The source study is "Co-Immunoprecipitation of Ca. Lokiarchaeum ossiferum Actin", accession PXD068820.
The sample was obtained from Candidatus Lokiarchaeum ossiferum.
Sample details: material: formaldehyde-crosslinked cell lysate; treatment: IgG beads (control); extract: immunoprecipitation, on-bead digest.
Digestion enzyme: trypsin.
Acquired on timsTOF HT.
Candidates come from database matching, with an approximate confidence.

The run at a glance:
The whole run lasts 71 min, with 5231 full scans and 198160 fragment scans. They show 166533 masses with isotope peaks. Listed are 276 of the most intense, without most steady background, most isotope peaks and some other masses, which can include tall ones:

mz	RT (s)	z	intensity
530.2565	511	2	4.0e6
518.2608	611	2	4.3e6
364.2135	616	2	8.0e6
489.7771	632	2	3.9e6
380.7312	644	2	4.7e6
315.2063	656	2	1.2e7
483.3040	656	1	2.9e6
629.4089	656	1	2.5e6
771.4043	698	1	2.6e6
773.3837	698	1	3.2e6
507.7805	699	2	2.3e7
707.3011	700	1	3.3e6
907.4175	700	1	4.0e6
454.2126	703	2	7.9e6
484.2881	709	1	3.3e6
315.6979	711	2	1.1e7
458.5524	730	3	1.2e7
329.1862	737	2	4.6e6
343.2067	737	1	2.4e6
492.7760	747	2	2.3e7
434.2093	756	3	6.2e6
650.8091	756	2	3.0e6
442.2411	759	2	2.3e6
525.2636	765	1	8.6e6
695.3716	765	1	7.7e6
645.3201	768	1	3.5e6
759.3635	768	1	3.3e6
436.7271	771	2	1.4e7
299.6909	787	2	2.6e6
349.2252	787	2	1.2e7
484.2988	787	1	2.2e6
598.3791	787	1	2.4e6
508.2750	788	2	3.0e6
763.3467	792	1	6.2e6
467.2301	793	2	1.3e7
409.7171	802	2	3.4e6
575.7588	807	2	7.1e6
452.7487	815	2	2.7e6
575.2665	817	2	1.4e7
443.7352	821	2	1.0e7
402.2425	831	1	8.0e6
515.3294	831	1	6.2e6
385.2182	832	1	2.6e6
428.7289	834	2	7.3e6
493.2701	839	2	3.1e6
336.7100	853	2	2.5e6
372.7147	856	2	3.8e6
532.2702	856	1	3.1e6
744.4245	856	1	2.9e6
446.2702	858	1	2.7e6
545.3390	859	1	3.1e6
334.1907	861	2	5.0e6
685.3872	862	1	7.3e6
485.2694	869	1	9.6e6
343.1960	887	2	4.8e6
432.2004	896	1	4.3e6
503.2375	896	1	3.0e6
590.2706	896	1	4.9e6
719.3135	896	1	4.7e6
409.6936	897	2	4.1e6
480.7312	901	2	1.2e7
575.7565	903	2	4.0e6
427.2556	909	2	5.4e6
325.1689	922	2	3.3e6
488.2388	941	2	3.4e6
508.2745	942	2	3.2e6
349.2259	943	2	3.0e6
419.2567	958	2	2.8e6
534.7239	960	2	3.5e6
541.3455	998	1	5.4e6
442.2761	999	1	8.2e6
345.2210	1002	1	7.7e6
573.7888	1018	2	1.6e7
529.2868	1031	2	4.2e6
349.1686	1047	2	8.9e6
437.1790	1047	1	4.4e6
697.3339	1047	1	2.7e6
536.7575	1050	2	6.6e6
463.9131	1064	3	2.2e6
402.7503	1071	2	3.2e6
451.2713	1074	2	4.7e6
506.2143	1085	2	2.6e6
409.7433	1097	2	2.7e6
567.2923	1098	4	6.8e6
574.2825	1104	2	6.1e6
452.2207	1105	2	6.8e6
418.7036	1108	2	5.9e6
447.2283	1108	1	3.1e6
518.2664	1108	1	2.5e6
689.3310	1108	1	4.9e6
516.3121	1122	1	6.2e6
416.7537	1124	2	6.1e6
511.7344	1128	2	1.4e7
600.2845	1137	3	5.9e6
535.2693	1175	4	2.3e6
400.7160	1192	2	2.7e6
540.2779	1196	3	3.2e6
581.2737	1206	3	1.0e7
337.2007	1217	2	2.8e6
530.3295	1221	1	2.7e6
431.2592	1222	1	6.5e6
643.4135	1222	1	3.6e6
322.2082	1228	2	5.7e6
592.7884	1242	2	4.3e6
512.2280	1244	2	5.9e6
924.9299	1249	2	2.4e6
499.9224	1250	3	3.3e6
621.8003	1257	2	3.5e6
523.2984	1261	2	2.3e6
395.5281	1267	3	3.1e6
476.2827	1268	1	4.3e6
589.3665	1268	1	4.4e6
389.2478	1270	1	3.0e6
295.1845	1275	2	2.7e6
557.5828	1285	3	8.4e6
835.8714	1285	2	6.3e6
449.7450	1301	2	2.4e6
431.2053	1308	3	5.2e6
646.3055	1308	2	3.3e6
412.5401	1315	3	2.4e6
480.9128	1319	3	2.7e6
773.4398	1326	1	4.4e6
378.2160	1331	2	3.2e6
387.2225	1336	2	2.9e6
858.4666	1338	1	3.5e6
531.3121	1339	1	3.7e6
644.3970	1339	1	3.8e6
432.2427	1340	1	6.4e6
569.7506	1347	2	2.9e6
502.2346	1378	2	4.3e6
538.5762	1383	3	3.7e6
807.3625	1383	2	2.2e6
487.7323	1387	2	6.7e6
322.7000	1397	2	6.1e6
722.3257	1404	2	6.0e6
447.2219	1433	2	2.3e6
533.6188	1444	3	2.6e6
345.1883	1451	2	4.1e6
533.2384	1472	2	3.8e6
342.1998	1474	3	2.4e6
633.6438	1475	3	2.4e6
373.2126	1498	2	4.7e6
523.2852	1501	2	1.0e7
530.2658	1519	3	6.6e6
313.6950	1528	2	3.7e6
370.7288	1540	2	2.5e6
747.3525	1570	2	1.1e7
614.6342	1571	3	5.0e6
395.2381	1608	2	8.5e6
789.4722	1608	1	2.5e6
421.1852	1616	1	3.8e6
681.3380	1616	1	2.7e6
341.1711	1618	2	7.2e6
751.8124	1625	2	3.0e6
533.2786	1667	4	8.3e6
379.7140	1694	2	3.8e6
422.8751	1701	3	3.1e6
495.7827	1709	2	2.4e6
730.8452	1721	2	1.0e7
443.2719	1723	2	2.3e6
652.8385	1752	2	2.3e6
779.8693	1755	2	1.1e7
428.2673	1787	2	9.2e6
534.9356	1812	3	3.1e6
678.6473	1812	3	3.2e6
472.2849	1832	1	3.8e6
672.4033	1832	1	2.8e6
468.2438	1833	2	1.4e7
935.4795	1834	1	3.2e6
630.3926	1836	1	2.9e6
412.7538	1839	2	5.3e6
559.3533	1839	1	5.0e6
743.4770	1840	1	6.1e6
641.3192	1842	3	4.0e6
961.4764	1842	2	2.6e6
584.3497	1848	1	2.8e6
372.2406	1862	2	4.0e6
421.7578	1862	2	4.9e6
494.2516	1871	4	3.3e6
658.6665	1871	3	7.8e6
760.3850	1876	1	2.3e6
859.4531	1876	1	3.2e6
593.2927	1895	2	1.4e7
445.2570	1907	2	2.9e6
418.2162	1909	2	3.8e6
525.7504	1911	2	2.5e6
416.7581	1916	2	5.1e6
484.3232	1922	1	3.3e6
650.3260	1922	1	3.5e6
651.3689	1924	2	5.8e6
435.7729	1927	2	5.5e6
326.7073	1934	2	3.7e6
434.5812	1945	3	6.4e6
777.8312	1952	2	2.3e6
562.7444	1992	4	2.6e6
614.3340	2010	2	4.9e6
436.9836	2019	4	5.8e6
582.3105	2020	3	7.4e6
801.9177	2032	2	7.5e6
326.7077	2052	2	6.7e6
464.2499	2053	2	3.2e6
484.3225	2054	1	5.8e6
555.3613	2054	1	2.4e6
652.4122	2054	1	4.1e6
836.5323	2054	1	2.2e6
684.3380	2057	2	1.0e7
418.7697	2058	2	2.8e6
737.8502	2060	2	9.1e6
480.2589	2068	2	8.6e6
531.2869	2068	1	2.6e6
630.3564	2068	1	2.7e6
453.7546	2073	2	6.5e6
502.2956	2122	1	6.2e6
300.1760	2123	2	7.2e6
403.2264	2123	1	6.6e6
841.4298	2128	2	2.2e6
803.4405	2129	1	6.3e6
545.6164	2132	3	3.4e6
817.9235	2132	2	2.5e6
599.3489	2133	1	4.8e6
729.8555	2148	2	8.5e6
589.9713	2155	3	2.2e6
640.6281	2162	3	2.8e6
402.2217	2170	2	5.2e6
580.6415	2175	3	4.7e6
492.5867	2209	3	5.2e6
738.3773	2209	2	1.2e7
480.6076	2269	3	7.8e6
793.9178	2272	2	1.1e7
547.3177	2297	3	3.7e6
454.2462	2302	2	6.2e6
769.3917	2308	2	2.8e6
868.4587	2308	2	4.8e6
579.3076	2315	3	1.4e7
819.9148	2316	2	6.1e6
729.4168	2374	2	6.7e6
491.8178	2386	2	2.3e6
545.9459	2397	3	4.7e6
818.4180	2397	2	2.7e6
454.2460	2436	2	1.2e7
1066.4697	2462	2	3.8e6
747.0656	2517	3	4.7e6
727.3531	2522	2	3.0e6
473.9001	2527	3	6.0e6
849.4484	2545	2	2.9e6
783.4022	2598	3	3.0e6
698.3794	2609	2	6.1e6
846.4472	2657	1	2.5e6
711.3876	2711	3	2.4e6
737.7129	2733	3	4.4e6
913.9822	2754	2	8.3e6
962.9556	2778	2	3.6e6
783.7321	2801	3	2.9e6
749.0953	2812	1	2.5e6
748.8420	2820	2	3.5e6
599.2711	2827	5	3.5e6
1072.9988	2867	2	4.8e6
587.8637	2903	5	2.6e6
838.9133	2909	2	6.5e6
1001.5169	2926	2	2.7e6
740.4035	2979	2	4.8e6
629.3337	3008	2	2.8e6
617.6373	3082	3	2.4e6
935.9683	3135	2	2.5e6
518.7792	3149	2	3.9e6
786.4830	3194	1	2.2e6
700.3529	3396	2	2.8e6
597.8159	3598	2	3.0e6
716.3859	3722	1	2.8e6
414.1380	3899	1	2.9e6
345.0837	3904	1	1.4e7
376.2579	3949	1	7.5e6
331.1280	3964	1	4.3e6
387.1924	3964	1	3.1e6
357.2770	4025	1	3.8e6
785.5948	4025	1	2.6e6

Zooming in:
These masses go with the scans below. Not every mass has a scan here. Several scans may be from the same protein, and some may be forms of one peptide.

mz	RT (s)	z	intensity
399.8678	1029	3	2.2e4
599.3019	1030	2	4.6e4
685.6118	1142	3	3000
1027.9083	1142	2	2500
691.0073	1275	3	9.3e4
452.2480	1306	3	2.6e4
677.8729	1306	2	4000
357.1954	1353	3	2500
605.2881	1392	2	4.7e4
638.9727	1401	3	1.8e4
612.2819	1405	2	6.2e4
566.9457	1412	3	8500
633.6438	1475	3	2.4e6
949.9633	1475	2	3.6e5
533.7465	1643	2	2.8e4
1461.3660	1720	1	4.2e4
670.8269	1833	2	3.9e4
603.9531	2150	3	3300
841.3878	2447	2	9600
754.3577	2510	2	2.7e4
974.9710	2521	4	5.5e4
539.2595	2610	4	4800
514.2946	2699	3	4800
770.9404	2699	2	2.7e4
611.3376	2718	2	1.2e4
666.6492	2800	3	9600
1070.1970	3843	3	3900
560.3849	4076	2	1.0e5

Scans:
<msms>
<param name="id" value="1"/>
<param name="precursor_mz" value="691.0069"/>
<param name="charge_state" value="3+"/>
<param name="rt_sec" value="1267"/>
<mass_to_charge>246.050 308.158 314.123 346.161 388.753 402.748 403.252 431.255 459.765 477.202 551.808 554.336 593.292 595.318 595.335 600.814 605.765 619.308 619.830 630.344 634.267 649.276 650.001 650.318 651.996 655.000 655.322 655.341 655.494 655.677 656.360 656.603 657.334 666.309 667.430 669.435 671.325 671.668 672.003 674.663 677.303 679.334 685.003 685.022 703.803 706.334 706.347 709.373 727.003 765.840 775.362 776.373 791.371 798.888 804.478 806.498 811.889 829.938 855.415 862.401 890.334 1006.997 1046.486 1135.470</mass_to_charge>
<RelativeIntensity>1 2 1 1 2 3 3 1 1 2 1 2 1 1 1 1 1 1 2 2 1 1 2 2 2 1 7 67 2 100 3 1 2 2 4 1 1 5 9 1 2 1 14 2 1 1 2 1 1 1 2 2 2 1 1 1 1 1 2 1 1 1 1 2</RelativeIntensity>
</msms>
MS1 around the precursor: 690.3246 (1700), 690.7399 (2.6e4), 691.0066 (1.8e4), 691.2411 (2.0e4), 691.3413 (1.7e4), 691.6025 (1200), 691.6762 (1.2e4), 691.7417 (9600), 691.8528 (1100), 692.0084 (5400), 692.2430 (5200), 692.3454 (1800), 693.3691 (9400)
Matched peaks: 402.748 -> b7++; 403.252 -> b7++ isotope; 431.255 -> b8++; 459.765 -> b9++; 477.202 -> y9++; 554.336 -> b5; 605.765 -> y12++; 619.308 -> y6; 634.267 -> y13++; 667.430 -> b6; 685.003 -> precursor-H2O+++; 706.347 -> y7; 804.478 -> b7; 1135.470 -> y11-H2O
Suggested sequence: RVLGQLHGGP(ox)SSC(cam)SATGTNR (speculative, 35%)
From: Protease 1 (P15636, Achromobacter lyticus), a common contaminant, if the peptide is right

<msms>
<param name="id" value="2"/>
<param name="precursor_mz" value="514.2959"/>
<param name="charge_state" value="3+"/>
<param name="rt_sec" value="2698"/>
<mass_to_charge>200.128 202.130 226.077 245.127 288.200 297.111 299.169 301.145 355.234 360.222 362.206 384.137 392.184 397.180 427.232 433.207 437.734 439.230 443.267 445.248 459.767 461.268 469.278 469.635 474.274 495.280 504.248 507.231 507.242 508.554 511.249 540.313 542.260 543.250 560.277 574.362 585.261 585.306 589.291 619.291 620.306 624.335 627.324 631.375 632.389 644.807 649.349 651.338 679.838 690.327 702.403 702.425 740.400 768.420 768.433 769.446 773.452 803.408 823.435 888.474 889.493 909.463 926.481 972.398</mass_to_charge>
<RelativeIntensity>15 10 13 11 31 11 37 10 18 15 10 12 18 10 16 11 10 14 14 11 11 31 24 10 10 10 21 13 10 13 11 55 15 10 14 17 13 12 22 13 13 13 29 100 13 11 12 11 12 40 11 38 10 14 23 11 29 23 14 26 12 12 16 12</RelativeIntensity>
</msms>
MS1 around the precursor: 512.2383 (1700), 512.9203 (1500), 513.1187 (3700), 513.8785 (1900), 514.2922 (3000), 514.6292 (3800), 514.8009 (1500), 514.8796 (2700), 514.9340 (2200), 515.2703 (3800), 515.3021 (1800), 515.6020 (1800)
Matched peaks: 299.169 -> internal NAL; 355.234 -> b3; 360.222 -> y3; 427.232 -> internal IQNA; 443.267 -> y4-H2O; 461.268 -> y4; 469.278 -> b4; 540.313 -> b5; 574.362 -> y5; 585.306 -> y12-NH3++; 631.375 -> y6; 649.349 -> y13-NH3++; 702.425 -> y7; 768.420 -> b7; 773.452 -> y8; 888.474 -> y9
Suggested sequence: LIQNALDAAGITVNK (firm, 99%)
From: Serine hydroxymethyltransferase (glyA, A0ABY6HW69)

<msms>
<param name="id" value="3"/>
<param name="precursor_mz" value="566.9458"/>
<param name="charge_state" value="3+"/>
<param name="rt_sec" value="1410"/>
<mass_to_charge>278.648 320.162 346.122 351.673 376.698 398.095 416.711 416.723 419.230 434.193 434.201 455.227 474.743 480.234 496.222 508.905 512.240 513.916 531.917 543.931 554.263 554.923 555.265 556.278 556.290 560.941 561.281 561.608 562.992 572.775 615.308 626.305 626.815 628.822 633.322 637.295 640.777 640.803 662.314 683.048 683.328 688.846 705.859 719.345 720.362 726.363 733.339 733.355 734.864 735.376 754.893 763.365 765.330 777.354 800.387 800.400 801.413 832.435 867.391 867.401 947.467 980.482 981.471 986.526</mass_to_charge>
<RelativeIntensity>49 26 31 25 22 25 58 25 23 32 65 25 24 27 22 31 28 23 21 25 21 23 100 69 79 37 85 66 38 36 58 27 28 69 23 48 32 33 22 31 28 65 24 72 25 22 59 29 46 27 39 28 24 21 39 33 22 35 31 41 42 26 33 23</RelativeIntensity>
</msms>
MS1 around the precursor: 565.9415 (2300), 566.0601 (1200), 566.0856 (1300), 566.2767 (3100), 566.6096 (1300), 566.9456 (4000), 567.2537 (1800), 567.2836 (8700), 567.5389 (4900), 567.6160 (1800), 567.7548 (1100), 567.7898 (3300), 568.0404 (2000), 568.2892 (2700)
Matched peaks: 278.648 -> y5++; 346.122 -> b3; 416.723 -> y7++; 419.230 -> y4; 434.201 -> b7++; 556.290 -> y5; 560.941 -> precursor-H2O+++; 615.308 -> b5; 640.803 -> b10++; 719.345 -> y6; 726.363 -> y12-NH3++; 733.339 -> b12++; 734.864 -> y12++; 832.435 -> y7; 867.391 -> b7; 947.467 -> y8; 980.482 -> b8
Suggested sequence: TEDRLHDLYHANSK (firm, 99%)
From: Serine hydroxymethyltransferase (glyA, A0ABY6HW69)

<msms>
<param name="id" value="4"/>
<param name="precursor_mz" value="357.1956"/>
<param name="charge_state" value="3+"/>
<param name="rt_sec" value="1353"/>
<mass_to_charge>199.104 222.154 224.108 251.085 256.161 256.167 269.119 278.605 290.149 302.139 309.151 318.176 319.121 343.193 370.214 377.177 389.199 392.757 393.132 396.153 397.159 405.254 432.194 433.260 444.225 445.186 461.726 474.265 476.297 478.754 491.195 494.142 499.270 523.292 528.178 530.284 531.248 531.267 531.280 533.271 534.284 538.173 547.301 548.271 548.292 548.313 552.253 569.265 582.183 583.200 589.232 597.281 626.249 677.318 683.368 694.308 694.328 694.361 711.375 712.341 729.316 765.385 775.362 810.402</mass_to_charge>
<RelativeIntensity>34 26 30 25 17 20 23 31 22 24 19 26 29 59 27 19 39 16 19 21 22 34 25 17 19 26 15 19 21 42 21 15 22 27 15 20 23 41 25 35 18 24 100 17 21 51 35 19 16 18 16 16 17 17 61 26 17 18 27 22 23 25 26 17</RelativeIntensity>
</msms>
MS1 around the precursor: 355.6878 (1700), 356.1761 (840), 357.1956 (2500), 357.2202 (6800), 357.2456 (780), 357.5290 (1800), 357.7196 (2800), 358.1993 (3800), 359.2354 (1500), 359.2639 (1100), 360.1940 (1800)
Matched peaks: none
Suggested sequence: no reliable match

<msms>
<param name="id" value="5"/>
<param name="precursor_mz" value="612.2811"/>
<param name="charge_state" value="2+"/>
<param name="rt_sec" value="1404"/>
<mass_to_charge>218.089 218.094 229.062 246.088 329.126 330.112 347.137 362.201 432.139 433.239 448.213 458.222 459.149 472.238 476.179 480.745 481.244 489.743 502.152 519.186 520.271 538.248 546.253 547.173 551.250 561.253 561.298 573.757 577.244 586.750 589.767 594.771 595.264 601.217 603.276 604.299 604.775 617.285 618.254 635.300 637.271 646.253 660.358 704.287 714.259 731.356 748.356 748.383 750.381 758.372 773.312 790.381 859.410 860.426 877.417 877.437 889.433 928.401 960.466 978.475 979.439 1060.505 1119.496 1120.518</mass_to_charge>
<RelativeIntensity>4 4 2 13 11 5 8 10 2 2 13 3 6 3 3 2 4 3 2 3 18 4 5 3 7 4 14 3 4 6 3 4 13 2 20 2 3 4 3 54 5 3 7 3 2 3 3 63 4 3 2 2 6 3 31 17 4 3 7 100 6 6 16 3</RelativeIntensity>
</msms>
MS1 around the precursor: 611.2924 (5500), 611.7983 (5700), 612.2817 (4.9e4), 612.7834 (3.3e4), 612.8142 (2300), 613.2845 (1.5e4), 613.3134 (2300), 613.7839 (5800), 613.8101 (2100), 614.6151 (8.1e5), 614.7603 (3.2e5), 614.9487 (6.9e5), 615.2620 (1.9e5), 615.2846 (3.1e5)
Matched peaks: 218.094 -> a2; 229.062 -> b2-NH3; 246.088 -> b2; 329.126 -> b3-H2O; 330.112 -> b3-NH3; 347.137 -> b3; 362.201 -> y3; 433.239 -> y4; 459.149 -> b4-NH3; 476.179 -> b4; 489.743 -> y9++; 520.271 -> y5; 546.253 -> y10-H2O++; 603.276 -> precursor-H2O++; 617.285 -> y6-H2O; 635.300 -> y6; 704.287 -> b6; 731.356 -> y7-NH3; 748.383 -> y7; 773.312 -> b7-H2O; 859.410 -> y8-H2O; 877.417 -> y8; 960.466 -> y9-H2O; 978.475 -> y9
Suggested sequence: NMTELDSANTK (firm, 99%)
From: Chromosome partition protein Smc (NEF87_004941, A0ABY6HYP9)

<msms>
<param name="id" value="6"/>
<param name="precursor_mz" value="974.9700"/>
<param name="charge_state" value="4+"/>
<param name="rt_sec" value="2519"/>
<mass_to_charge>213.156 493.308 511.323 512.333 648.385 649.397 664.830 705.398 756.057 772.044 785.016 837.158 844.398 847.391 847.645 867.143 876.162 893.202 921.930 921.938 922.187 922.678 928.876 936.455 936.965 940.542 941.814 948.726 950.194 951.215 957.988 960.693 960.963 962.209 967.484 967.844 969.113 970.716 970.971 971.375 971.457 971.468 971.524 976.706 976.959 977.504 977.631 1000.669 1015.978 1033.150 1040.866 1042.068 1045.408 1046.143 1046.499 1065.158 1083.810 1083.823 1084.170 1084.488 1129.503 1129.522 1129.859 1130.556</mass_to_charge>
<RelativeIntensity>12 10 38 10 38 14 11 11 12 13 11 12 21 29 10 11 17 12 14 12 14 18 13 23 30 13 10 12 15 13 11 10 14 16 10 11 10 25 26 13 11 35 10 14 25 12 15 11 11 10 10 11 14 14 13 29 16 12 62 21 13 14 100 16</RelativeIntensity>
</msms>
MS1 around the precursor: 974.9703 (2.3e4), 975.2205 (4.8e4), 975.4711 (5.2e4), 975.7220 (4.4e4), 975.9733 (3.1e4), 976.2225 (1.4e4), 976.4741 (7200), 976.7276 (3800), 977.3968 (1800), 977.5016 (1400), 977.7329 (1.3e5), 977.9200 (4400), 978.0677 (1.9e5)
Matched peaks: 213.156 -> b2; 493.308 -> b5-H2O; 511.323 -> b5; 648.385 -> b6; 705.398 -> b7; 921.930 -> y37++++; 922.187 -> y37++++ isotope; 936.455 -> y18++; 936.965 -> y18++ isotope; 950.194 -> y38++++; 970.716 -> precursor-NH3++++; 970.971 -> precursor-NH3++++ isotope; 1083.823 -> y33+++; 1084.488 -> b31+++; 1129.522 -> y34+++
Suggested sequence: VLGQLHGGPSSCSATGTNRSDQYGRVFTSWTGGGAAASR (tentative, 60%)
From: Protease 1 (P15636, Achromobacter lyticus), a common contaminant, if the peptide is right

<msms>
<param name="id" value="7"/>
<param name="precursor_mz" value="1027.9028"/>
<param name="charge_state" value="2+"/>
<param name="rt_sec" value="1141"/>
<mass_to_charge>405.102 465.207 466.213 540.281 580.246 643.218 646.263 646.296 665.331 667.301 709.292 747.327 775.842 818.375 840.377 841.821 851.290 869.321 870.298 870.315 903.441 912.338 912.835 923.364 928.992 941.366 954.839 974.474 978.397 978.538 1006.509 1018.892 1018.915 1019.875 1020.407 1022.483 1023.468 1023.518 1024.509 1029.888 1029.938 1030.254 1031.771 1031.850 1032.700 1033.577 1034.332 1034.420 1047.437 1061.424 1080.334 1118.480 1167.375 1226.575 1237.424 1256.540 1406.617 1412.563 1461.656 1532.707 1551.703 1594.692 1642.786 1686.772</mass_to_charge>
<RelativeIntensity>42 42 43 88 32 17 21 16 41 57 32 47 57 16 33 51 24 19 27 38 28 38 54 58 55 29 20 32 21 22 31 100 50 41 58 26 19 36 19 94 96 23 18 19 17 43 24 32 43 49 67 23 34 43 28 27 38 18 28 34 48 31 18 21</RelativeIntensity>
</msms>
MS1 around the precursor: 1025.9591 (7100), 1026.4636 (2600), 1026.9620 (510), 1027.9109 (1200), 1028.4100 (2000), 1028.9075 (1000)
Matched peaks: 465.207 -> y4; 580.246 -> y5; 646.296 -> b5; 709.292 -> y6; 747.327 -> b6; 818.375 -> b7; 841.821 -> y14++; 851.290 -> y7-H2O; 869.321 -> y7; 954.839 -> b16++; 978.397 -> b8; 1018.892 -> precursor-H2O++; 1237.424 -> y10
Suggested sequence: KEDLC(cam)TAC(cam)HAC(cam)EDAC(cam)SK (firm, 99%)
From: Ferredoxin (NEF87_000082, A0ABY6HLN0)

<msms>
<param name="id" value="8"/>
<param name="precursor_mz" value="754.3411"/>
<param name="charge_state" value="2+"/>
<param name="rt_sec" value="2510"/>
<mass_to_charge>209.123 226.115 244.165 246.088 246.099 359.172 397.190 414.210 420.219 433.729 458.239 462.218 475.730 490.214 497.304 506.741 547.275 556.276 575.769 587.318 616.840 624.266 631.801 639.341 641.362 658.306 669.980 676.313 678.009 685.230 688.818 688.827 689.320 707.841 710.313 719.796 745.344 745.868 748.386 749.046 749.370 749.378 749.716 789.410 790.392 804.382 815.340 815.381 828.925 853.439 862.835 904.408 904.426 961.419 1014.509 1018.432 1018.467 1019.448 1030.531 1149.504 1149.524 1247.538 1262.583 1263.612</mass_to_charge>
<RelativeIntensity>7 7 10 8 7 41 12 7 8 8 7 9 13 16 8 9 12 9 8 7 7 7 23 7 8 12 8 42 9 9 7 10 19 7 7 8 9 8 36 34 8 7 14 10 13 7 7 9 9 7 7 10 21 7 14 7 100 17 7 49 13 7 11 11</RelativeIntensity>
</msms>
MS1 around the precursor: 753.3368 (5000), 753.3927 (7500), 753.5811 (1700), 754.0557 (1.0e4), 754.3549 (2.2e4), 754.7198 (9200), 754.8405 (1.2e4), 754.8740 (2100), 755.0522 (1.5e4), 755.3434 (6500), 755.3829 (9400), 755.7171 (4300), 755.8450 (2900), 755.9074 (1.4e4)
Matched peaks: 244.165 -> y2; 246.088 -> b2; 359.172 -> b3; 462.218 -> a4; 490.214 -> b4; 547.275 -> y5; 631.801 -> y11++; 658.306 -> y6-H2O; 676.313 -> y6; 688.818 -> y12++; 745.344 -> precursor-H2O++; 789.410 -> y7; 815.340 -> b7-NH3; 904.426 -> y8; 961.419 -> b8; 1018.467 -> y9; 1149.504 -> b10; 1262.583 -> y11
Suggested sequence: MNLMNDIETSDPK (firm, 99%)
From: Serine hydroxymethyltransferase (glyA, A0ABY6HW69)

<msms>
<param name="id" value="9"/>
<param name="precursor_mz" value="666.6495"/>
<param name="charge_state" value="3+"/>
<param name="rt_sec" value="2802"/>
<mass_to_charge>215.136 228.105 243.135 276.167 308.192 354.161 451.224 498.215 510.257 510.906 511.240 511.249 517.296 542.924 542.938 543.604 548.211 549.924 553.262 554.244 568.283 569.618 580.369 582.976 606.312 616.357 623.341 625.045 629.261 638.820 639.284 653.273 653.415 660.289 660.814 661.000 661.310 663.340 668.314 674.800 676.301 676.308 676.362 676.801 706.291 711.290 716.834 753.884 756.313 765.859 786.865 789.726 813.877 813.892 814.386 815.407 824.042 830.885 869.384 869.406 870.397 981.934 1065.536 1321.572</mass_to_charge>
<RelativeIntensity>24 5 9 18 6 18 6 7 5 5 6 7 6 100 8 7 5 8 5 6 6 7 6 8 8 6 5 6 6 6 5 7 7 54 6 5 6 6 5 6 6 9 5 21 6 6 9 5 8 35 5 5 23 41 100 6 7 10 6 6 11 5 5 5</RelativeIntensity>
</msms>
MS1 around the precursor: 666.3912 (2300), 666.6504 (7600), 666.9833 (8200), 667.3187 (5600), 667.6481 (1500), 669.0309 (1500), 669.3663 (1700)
Matched peaks: 215.136 -> a2; 243.135 -> b2; 276.167 -> y2; 354.161 -> b3-H2O; 451.224 -> b4-H2O; 542.924 -> y14+++; 554.244 -> y9++; 660.289 -> y11++; 716.834 -> y12++; 813.877 -> y14++; 869.406 -> y15-H2O++
Suggested sequence: ELEPPIPDVGEYHMDTR (good, 90%)
From: Chromosome partition protein Smc (NEF87_004941, A0ABY6HYP9)

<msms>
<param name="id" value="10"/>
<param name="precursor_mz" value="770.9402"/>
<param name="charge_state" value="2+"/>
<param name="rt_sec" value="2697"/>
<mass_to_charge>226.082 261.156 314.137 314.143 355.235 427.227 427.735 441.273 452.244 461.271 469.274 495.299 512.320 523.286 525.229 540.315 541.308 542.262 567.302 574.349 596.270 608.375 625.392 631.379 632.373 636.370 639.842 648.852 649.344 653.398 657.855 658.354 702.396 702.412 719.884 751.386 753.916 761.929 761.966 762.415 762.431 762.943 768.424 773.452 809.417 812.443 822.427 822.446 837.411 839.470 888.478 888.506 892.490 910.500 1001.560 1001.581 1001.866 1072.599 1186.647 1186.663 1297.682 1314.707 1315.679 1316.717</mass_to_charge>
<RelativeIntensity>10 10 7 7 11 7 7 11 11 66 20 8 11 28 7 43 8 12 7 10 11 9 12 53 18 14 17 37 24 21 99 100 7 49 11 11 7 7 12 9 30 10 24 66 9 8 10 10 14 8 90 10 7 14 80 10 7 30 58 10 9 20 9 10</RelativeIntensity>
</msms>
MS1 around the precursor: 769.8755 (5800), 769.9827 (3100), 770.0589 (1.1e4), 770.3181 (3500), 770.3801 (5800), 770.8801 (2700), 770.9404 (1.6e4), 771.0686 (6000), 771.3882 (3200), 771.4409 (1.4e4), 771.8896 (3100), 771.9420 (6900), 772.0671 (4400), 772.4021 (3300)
The same neutral mass as scan 2, in a different charge state and at about the same time. Shared peaks include that scan's b5, b7, y4, y5, y6, y7, y8 and y9.
Matched peaks: 261.156 -> y2; 355.235 -> b3; 427.227 -> internal IQNA; 452.244 -> b4-NH3; 461.271 -> y4; 469.274 -> b4; 512.320 -> a5; 523.286 -> b5-NH3; 540.315 -> b5; 574.349 -> y5; 631.379 -> y6; 636.370 -> b6-NH3; 648.852 -> y13-H2O++; 649.344 -> y13-NH3++; 653.398 -> b6; 657.855 -> y13++; 658.354 -> y13++ isotope; 702.412 -> y7; 761.929 -> precursor-H2O++; 762.431 -> precursor-NH3++; 768.424 -> b7; 773.452 -> y8; 822.427 -> b8-NH3; 839.470 -> b8; 888.478 -> y9; 892.490 -> b9-H2O; 910.500 -> b9; 1001.560 -> y10; 1072.599 -> y11; 1186.647 -> y12; 1297.682 -> y13-NH3; 1314.707 -> y13
Suggested sequence: LIQNALDAAGITVNK (firm, 99%)
From: Serine hydroxymethyltransferase (glyA, A0ABY6HW69)

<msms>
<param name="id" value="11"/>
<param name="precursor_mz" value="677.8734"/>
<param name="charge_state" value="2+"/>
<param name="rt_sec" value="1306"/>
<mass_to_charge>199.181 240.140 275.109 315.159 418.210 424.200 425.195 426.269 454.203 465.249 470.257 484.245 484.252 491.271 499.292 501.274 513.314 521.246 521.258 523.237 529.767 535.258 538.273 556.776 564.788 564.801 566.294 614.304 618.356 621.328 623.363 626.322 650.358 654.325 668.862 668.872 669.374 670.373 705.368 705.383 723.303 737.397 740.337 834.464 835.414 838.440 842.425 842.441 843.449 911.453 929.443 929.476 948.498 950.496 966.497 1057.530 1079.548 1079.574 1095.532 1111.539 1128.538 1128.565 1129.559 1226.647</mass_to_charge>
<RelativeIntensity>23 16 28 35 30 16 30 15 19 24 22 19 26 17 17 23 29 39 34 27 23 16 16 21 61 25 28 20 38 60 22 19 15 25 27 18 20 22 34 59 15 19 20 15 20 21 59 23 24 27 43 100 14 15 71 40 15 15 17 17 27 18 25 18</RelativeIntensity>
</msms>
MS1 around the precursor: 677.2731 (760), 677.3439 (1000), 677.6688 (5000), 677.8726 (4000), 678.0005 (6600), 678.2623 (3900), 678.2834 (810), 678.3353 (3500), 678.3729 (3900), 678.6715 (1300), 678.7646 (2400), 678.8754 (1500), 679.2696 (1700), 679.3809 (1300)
Matched peaks: 199.181 -> a2; 426.269 -> b4; 454.203 -> internal HSTQ; 499.292 -> y4-H2O; 564.788 -> y10++; 618.356 -> y5; 621.328 -> y11++; 650.358 -> b6; 668.862 -> precursor-H2O++; 705.383 -> y6; 737.397 -> b7; 838.440 -> b8; 842.441 -> y7; 843.449 -> y7 isotope; 911.453 -> y8-H2O; 929.476 -> y8; 948.498 -> b9-H2O; 966.497 -> b9; 1057.530 -> y9; 1079.574 -> b10; 1111.539 -> y10-NH3; 1128.565 -> y10
Suggested sequence: LLAQSHSTQLEK (firm, 99%)
From: Large ribosomal subunit protein uL18 (rpl18, A0ABY6HXU5)

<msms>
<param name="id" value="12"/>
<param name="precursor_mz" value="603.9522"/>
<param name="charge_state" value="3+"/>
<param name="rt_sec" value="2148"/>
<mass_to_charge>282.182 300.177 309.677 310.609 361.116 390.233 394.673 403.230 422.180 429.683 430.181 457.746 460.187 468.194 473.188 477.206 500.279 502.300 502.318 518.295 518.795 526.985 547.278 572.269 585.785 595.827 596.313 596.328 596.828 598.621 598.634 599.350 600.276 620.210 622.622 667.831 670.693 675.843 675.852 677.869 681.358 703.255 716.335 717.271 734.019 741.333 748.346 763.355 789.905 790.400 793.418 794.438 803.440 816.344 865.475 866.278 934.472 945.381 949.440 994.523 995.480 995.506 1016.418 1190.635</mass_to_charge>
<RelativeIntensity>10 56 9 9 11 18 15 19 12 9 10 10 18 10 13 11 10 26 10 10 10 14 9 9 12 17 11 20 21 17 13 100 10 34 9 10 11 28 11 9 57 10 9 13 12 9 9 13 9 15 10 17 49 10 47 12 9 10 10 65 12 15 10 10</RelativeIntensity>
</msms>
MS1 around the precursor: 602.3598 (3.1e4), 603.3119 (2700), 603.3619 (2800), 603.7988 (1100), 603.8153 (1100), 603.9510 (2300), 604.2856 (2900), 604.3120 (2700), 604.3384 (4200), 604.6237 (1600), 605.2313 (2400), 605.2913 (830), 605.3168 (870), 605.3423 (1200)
Matched peaks: 361.116 -> b3; 390.233 -> y3; 460.187 -> b4; 500.279 -> y4-H2O; 518.295 -> y4; 595.827 -> y10++; 596.328 -> y10++ isotope; 596.828 -> y10++ 2nd isotope; 620.210 -> b5; 675.843 -> y11++; 681.358 -> y5; 717.271 -> b6; 789.905 -> y13++; 790.400 -> y13++ isotope; 794.438 -> y6; 816.344 -> b7; 865.475 -> y7; 945.381 -> b8; 994.523 -> y8; 1016.418 -> b9; 1190.635 -> y10
Suggested sequence: C(cam)AEVC(cam)PVEAIYQDKK (firm, 99%)
From: Ferredoxin (NEF87_000082, A0ABY6HLN0)

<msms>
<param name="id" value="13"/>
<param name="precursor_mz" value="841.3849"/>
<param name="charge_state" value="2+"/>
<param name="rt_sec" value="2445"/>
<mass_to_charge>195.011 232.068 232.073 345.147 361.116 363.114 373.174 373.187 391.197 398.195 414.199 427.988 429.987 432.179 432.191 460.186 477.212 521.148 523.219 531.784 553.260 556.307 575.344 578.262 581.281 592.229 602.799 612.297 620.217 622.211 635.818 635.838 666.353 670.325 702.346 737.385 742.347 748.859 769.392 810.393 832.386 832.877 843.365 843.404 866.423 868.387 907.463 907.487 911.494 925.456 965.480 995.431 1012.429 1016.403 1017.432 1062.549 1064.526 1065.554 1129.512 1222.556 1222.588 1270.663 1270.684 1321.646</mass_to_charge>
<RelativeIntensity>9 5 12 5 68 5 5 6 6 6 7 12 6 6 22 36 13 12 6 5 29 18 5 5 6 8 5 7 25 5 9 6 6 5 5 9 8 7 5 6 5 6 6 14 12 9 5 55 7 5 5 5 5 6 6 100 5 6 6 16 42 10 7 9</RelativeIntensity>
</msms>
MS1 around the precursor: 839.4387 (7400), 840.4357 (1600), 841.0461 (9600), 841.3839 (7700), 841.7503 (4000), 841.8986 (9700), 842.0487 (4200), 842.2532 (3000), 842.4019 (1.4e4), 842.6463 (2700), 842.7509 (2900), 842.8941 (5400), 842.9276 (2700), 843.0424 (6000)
Against scan 12, the neutral mass is about 128.08 Da lighter. Shared peaks include that scan's b3, b4, b5 and b9. Shifted by that mass, divided by the ion's charge: scan 12's y6 to 666.353 (y5 here), y7 to 737.385 (y6 here), y10 to 1062.549 (y9 here), y10++ to 531.784 (y9++ here).
Matched peaks: 232.073 -> b2; 361.116 -> b3; 373.174 -> y3-NH3; 432.191 -> a4; 460.186 -> b4; 531.784 -> y9++; 553.260 -> y4; 620.217 -> b5; 666.353 -> y5; 737.385 -> y6; 832.386 -> precursor-H2O++; 832.877 -> precursor-NH3++; 866.423 -> y7; 965.480 -> y8; 1016.403 -> b9; 1062.549 -> y9; 1129.512 -> b10; 1222.588 -> y10; 1321.646 -> y11
Suggested sequence: C(cam)AEVC(cam)PVEAIYQDK (firm, 99%)
From: Ferredoxin (NEF87_000082, A0ABY6HLN0)

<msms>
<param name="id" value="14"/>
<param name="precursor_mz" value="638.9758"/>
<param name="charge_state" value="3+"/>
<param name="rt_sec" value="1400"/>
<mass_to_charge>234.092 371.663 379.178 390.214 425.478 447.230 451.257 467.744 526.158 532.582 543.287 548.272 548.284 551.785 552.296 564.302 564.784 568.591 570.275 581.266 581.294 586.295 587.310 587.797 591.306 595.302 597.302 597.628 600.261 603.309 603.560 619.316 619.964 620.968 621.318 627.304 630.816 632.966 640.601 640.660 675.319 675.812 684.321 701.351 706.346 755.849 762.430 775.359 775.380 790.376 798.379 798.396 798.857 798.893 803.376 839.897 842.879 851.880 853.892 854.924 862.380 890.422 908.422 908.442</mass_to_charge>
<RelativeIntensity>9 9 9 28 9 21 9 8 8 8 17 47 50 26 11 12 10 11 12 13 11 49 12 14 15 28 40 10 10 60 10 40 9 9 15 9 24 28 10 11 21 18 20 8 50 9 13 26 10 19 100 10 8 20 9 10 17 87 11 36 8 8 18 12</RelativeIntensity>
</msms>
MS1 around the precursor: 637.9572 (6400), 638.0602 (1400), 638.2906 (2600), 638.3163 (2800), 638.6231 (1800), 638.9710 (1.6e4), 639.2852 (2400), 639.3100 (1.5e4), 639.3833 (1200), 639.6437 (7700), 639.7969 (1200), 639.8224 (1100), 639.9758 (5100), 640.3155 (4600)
Matched peaks: 447.230 -> y4; 619.316 -> y6; 632.966 -> precursor-H2O+++; 675.319 -> b14-H2O++; 675.812 -> b14-NH3++; 684.321 -> b14++; 706.346 -> y7; 762.430 -> b8; 842.879 -> y17-H2O++; 851.880 -> y17++; 862.380 -> b18-NH3++; 908.422 -> y18++
Suggested sequence: VLGQLHGGP(ox)SSC(cam)SATGTNR (speculative, 35%)
From: Protease 1 (P15636, Achromobacter lyticus), a common contaminant, if the peptide is right

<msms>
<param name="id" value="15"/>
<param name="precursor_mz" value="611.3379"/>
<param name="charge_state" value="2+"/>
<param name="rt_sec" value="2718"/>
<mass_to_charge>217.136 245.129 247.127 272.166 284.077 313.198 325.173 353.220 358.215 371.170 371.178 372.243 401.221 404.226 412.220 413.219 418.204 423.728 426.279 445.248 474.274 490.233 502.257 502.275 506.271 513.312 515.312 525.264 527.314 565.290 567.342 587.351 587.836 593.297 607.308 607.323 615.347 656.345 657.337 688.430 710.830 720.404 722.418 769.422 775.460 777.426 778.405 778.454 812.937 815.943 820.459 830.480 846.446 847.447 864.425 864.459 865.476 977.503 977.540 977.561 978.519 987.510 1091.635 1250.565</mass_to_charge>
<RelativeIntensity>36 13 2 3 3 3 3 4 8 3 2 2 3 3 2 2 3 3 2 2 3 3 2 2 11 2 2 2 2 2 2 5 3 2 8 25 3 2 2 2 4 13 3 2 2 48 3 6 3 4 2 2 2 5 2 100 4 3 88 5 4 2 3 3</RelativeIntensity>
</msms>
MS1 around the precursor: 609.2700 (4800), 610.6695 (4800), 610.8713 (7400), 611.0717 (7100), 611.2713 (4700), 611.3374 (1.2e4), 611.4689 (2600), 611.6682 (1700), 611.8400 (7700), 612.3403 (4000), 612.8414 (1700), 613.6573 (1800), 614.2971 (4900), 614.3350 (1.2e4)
Matched peaks: 217.136 -> a2; 245.129 -> b2; 358.215 -> b3; 418.204 -> y3-NH3; 423.728 -> y8-H2O++; 445.248 -> b4; 474.274 -> a5; 502.275 -> b5; 506.271 -> y4; 607.323 -> y5; 615.347 -> b6; 720.404 -> y6; 769.422 -> b8-H2O; 777.426 -> y7; 846.446 -> y8-H2O; 864.459 -> y8; 977.540 -> y9
Suggested sequence: MIISGLTAYPR (firm, 99%)
From: Serine hydroxymethyltransferase (glyA, A0ABY6HW69)

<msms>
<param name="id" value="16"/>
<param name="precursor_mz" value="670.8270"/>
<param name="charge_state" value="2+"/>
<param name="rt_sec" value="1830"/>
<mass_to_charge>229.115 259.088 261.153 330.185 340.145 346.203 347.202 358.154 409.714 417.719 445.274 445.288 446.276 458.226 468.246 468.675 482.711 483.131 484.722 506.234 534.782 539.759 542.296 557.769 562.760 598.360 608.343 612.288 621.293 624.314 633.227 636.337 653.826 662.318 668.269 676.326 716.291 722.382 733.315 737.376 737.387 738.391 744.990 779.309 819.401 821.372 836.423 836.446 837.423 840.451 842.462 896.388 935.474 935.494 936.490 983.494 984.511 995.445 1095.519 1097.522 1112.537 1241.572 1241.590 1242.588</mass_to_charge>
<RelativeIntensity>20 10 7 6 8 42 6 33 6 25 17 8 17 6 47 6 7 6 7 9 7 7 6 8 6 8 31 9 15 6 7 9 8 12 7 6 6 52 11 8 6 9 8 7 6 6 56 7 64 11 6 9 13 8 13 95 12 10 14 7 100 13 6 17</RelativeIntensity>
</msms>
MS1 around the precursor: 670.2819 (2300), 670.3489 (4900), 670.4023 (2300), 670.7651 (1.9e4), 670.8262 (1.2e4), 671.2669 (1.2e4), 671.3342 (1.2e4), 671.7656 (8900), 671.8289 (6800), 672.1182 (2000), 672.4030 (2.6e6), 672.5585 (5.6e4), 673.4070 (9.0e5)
Matched peaks: 229.115 -> b2; 340.145 -> b3-H2O; 346.203 -> y3; 358.154 -> b3; 445.274 -> y4; 608.343 -> y5; 612.288 -> y10-H2O++; 621.293 -> y10++; 662.318 -> precursor-NH3++; 716.291 -> b6-NH3; 722.382 -> y6; 733.315 -> b6; 819.401 -> y7-NH3; 836.423 -> y7; 896.388 -> b7; 983.494 -> y8; 995.445 -> b8; 1095.519 -> y9-NH3; 1112.537 -> y9; 1241.572 -> y10
Suggested sequence: VEEFNNYVAQK (firm, 99%)
From: Chromosome partition protein Smc (NEF87_004941, A0ABY6HYP9)

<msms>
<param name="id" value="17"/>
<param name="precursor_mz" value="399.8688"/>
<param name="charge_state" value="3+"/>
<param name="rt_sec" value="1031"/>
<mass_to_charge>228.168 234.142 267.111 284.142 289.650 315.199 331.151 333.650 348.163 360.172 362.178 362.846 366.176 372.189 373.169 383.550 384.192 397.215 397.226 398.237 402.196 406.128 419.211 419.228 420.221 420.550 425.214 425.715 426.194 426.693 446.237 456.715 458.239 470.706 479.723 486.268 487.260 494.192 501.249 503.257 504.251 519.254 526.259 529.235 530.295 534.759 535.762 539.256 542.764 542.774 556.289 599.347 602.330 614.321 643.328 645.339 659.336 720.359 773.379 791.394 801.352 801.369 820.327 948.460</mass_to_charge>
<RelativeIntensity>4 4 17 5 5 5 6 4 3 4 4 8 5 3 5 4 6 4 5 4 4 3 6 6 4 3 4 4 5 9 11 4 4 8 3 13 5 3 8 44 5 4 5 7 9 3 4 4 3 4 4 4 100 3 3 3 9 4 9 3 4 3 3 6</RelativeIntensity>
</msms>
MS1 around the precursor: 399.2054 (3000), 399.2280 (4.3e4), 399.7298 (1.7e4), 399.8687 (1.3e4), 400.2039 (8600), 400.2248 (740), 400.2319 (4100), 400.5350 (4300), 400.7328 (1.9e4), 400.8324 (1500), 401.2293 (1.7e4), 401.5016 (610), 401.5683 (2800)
Matched peaks: 234.142 -> y2; 348.163 -> b3-H2O; 360.172 -> y6++; 362.178 -> y9+++; 366.176 -> b3; 402.196 -> y4-NH3; 419.228 -> y4; 425.715 -> b7++; 526.259 -> b9++; 539.256 -> y5-NH3; 542.764 -> y9++; 556.289 -> y5
Suggested sequence: LHDLYHANSK (good, 90%)
From: Serine hydroxymethyltransferase (glyA, A0ABY6HW69)

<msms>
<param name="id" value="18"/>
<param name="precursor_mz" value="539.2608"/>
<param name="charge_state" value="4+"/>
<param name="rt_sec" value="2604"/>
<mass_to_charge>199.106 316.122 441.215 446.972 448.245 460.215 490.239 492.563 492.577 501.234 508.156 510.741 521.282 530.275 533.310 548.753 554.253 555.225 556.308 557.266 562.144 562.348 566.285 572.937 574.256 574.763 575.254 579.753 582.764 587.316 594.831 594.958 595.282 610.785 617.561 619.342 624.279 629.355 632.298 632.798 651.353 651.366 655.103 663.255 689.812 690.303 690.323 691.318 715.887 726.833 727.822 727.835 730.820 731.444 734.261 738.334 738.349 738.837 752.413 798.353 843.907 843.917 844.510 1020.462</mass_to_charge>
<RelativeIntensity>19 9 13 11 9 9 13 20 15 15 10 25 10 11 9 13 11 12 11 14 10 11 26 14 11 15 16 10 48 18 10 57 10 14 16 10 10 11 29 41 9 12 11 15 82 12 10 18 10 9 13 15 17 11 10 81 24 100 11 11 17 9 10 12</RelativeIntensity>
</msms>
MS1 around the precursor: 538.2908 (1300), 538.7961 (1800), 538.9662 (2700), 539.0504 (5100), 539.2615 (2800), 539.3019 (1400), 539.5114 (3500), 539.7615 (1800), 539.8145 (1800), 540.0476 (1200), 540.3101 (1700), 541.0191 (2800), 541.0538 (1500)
Against scan 9, this peptide measures about 156.09 Da heavier. Moved by the same mass, divided by the ion's charge: that scan's y9++ to 632.298 (y10++ here), y11++ to 738.334 (y12++ here), y14+++ to 594.958 (y15+++ here).
Matched peaks: 460.215 -> y11+++; 492.563 -> y12+++; 554.253 -> y8++; 566.285 -> b5; 574.256 -> y9-NH3++; 582.764 -> y9++; 594.958 -> y15+++; 619.342 -> internal PPIPDV; 632.298 -> y10++; 632.798 -> y10++ isotope; 689.812 -> y11++; 738.334 -> y12++; 738.837 -> y12++ isotope
Suggested sequence: ELEPPIPDVGEYHMDTRR (good, 90%)
From: Chromosome partition protein Smc (NEF87_004941, A0ABY6HYP9)

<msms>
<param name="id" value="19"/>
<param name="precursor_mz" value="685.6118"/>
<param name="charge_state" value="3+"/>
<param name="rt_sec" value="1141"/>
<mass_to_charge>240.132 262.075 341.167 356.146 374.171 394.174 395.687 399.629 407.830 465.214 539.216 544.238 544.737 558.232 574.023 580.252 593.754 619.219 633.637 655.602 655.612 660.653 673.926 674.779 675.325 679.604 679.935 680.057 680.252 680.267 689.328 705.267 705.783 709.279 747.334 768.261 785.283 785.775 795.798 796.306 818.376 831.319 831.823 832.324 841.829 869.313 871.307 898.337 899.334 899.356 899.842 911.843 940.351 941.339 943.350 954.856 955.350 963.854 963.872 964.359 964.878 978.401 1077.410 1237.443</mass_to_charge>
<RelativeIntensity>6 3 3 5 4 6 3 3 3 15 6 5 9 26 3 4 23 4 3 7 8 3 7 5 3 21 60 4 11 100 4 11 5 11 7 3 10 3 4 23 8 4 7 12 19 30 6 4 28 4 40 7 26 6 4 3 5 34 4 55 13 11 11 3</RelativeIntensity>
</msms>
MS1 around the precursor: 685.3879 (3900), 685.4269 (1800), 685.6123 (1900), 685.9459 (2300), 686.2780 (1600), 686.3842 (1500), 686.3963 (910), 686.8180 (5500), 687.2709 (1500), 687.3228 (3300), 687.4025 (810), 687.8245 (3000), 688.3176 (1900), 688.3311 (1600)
Same neutral mass as scan 7, at another charge and at about the same time. Recurring here: scan 7's b7, b8, b16++, y4, y6, y7, y10 and y14++.
Matched peaks: 240.132 -> b2-H2O; 356.146 -> b3-NH3; 374.171 -> b6++; 394.174 -> y3; 465.214 -> y4; 539.216 -> y9++; 558.232 -> b9++; 593.754 -> b10++; 619.219 -> y10++; 679.604 -> precursor-H2O+++; 679.935 -> precursor-NH3+++; 680.267 -> precursor-NH3+++ isotope; 705.267 -> y12++; 709.279 -> y6; 747.334 -> b6; 785.283 -> y13++; 795.798 -> b13++; 818.376 -> b7; 831.319 -> b14++; 831.823 -> b14++ isotope; 832.324 -> b14++ 2nd isotope; 841.829 -> y14++; 869.313 -> y7; 899.334 -> y15++; 899.842 -> y15++ isotope; 940.351 -> y8; 954.856 -> b16++; 955.350 -> y16-NH3++; 963.854 -> y16++; 964.359 -> y16++ isotope; 978.401 -> b8; 1077.410 -> y9; 1237.443 -> y10
Suggested sequence: KEDLC(cam)TAC(cam)HAC(cam)EDAC(cam)SK (firm, 99%)
From: Ferredoxin (NEF87_000082, A0ABY6HLN0)

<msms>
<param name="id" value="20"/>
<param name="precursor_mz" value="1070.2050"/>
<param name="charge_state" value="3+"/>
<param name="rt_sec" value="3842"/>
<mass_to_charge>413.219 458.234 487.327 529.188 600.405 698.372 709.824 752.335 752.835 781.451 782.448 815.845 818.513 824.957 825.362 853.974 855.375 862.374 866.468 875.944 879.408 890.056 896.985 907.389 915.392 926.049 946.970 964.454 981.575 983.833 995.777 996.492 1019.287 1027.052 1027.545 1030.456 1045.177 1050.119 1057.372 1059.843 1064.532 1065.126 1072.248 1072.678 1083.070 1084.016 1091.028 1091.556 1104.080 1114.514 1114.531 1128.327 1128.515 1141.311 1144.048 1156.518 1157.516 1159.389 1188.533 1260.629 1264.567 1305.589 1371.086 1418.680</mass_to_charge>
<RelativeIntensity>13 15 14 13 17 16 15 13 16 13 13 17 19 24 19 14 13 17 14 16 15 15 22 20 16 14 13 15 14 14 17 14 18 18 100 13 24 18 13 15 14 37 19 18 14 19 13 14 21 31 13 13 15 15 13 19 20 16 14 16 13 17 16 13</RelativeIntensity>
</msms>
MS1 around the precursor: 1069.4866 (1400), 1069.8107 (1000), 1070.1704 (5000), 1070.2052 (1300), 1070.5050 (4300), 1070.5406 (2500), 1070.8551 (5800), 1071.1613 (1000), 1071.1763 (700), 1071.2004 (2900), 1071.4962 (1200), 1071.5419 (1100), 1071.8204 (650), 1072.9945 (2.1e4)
Matched peaks: 487.327 -> y4; 600.405 -> y5; 752.335 -> b13++; 752.835 -> b13++ isotope; 781.451 -> y14++; 815.845 -> b15-NH3++; 818.513 -> y7; 824.957 -> y15++; 896.985 -> y17++; 981.575 -> y8; 1027.052 -> y19++; 1064.532 -> precursor-NH3+++; 1114.514 -> b21++; 1156.518 -> b10; 1157.516 -> b10 isotope
Suggested sequence: LFGC(cam)EHANVQPYSGSPANQAVYFALLNLK (good, 90%)
From: Serine hydroxymethyltransferase (glyA, A0ABY6HW69)

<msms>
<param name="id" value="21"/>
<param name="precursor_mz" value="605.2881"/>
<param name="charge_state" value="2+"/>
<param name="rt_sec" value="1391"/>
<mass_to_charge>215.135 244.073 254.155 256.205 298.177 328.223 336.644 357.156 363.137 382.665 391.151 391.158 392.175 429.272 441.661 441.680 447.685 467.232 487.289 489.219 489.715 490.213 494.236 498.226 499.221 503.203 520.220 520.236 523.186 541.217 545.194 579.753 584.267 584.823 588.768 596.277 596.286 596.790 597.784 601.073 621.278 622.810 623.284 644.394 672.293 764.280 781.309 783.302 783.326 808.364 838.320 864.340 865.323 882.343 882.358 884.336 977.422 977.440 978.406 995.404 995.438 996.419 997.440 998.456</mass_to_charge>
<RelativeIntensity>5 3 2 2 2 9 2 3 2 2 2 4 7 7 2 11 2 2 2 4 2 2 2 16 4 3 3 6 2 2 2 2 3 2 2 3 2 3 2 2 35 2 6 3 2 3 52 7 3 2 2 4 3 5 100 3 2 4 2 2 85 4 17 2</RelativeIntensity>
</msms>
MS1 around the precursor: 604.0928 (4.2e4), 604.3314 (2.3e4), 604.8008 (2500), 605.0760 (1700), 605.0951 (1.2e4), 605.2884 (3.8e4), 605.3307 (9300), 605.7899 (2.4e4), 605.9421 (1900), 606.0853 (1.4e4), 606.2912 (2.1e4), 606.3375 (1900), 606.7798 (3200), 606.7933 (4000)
Matched peaks: 328.223 -> b3; 391.158 -> y6++; 392.175 -> y3; 429.272 -> b4; 441.680 -> y7++; 489.219 -> y8-H2O++; 489.715 -> y8-NH3++; 490.213 -> y8-NH3++ isotope; 498.226 -> y8++; 503.203 -> y4-NH3; 520.236 -> y4; 596.286 -> precursor-H2O++; 621.278 -> y5; 764.280 -> y6-NH3; 781.309 -> y6; 864.340 -> y7-H2O; 865.323 -> y7-NH3; 882.358 -> y7; 977.422 -> y8-H2O; 978.406 -> y8-NH3; 995.438 -> y8
Suggested sequence: TIITC(cam)TQC(cam)GR (firm, 99%)
From: Ferredoxin (NEF87_000082, A0ABY6HLN0)

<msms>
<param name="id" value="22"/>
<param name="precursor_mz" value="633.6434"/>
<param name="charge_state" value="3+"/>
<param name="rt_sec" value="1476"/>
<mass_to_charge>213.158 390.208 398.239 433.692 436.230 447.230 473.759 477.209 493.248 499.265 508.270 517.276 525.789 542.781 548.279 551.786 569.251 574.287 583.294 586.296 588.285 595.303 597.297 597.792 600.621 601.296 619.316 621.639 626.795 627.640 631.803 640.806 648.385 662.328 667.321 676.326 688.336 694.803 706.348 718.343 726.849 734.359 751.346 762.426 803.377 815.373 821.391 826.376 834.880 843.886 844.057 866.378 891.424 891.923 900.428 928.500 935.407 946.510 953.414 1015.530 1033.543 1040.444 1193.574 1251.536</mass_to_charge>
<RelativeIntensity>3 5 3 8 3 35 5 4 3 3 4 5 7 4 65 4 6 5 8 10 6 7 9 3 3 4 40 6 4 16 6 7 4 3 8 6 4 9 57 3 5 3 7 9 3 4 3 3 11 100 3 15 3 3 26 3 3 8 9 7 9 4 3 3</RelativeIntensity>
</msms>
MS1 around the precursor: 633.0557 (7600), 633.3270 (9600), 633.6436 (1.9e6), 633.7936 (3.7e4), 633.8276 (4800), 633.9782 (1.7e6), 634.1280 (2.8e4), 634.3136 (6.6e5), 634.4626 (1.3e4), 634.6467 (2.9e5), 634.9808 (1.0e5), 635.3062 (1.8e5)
Matched peaks: 213.158 -> b2; 390.208 -> y3; 398.239 -> b4; 433.692 -> y8++; 436.230 -> internal GQLH; 447.230 -> y4; 473.759 -> b10++; 477.209 -> y9++; 508.270 -> b11-H2O++; 517.276 -> b11++; 548.279 -> y5; 569.251 -> y11++; 588.285 -> b12-H2O++; 600.621 -> y18+++; 619.316 -> y6; 627.640 -> precursor-H2O+++; 631.803 -> b13-H2O++; 640.806 -> b13++; 648.385 -> b6; 667.321 -> b14-H2O++; 676.326 -> b14++; 688.336 -> y7-H2O; 694.803 -> y14++; 706.348 -> y7; 726.849 -> b15++; 751.346 -> y15++; 762.426 -> b8; 815.373 -> y16++; 834.880 -> y17-H2O++; 843.886 -> y17++; 866.378 -> y8; 891.424 -> y18-H2O++; 891.923 -> y18-H2O++ isotope; 900.428 -> y18++; 928.500 -> b10-H2O; 935.407 -> y9-H2O; 946.510 -> b10; 953.414 -> y9; 1015.530 -> b11-H2O; 1033.543 -> b11; 1040.444 -> y10; 1193.574 -> b12; 1251.536 -> y13
Suggested sequence: VLGQLHGGPSSC(cam)SATGTNR (firm, 99%)
From: Protease 1 (P15636, Achromobacter lyticus), a common contaminant

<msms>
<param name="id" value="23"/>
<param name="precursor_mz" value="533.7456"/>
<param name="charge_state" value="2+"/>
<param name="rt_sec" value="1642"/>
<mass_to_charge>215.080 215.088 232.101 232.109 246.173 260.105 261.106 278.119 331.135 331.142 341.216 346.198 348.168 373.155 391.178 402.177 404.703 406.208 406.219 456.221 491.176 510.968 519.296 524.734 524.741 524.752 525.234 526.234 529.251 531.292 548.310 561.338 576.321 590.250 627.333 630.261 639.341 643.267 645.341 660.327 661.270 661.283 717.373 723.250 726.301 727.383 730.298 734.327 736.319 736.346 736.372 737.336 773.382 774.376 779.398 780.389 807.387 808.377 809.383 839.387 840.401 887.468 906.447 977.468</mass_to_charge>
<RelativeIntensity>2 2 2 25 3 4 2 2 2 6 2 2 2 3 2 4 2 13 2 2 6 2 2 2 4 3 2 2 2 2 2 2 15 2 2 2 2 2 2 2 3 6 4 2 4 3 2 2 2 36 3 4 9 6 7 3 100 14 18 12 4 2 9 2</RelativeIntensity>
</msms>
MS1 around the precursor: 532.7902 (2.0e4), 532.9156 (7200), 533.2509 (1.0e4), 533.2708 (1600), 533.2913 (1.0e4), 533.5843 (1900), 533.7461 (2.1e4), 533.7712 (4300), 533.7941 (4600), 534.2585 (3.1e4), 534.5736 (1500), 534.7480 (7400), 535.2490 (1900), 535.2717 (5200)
Matched peaks: 232.109 -> a2; 260.105 -> b2; 331.142 -> b3; 402.177 -> internal AC(cam)GI; 406.208 -> y3; 491.176 -> b4; 519.296 -> y4; 524.741 -> precursor-H2O++; 525.234 -> precursor-NH3++; 576.321 -> y5; 643.267 -> b6-H2O; 661.283 -> b6; 736.346 -> y6; 807.387 -> y7; 906.447 -> y8
Suggested sequence: C(cam)VAC(cam)GIC(cam)VK (firm, 99%)
From: Ferredoxin (NEF87_000082, A0ABY6HLN0)

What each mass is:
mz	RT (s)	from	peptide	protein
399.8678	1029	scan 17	LHDLYHANSK	glyA
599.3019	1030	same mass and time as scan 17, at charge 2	LHDLYHANSK	glyA
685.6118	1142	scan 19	KEDLC(cam)TAC(cam)HAC(cam)EDAC(cam)SK	Ferredoxin (A0ABY6HLN0)
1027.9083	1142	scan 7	KEDLC(cam)TAC(cam)HAC(cam)EDAC(cam)SK	Ferredoxin (A0ABY6HLN0)
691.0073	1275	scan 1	RVLGQLHGGP(ox)SSC(cam)SATGTNR (only a guess)	Protease 1 (P15636) of Achromobacter lyticus, a contaminant, if the peptide is right
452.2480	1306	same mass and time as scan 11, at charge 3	LLAQSHSTQLEK	rpl18
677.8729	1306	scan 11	LLAQSHSTQLEK	rpl18
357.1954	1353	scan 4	not assigned	-
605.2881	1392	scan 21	TIITC(cam)TQC(cam)GR	Ferredoxin (A0ABY6HLN0)
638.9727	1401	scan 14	VLGQLHGGP(ox)SSC(cam)SATGTNR (only a guess)	Protease 1 (P15636) of Achromobacter lyticus, a contaminant, if the peptide is right
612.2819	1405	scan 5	NMTELDSANTK	Chromosome partition protein Smc (A0ABY6HYP9)
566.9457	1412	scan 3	TEDRLHDLYHANSK	glyA
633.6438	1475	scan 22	VLGQLHGGPSSC(cam)SATGTNR	Protease 1 (P15636) of Achromobacter lyticus, a contaminant
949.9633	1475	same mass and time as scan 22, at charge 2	VLGQLHGGPSSC(cam)SATGTNR	Protease 1 (P15636) of Achromobacter lyticus, a contaminant
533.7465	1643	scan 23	C(cam)VAC(cam)GIC(cam)VK	Ferredoxin (A0ABY6HLN0)
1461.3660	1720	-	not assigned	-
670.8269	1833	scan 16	VEEFNNYVAQK	Chromosome partition protein Smc (A0ABY6HYP9)
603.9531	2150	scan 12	C(cam)AEVC(cam)PVEAIYQDKK	Ferredoxin (A0ABY6HLN0)
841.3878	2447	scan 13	C(cam)AEVC(cam)PVEAIYQDK	Ferredoxin (A0ABY6HLN0)
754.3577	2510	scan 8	MNLMNDIETSDPK	glyA
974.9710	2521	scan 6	VLGQLHGGPSSCSATGTNRSDQYGRVFTSWTGGGAAASR (uncertain)	Protease 1 (P15636) of Achromobacter lyticus, a contaminant, if the peptide is right
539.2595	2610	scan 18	ELEPPIPDVGEYHMDTRR	Chromosome partition protein Smc (A0ABY6HYP9)
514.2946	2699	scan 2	LIQNALDAAGITVNK	glyA
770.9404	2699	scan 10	LIQNALDAAGITVNK	glyA
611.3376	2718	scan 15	MIISGLTAYPR	glyA
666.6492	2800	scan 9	ELEPPIPDVGEYHMDTR	Chromosome partition protein Smc (A0ABY6HYP9)
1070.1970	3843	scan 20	LFGC(cam)EHANVQPYSGSPANQAVYFALLNLK	glyA
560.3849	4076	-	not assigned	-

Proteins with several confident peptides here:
- Scans 2, 3, 8, 10, 15, 17 and 20: 6 peptides of Serine hydroxymethyltransferase (glyA, A0ABY6HW69). These scans cover residues 1-13, 84-112, 169-179, 243-256 and 345-359 of its 436 residues.
- Scans 5, 9, 16 and 18: 4 peptides of Chromosome partition protein Smc (NEF87_004941, A0ABY6HYP9). These scans cover residues 47-57, 241-251 and 345-362 of its 404 residues.
- Scans 7, 12, 13, 19, 21 and 23: 5 peptides of Ferredoxin (NEF87_000082, A0ABY6HLN0). These scans cover residues 7-23, 47-71 and 108-116 of its 128 residues.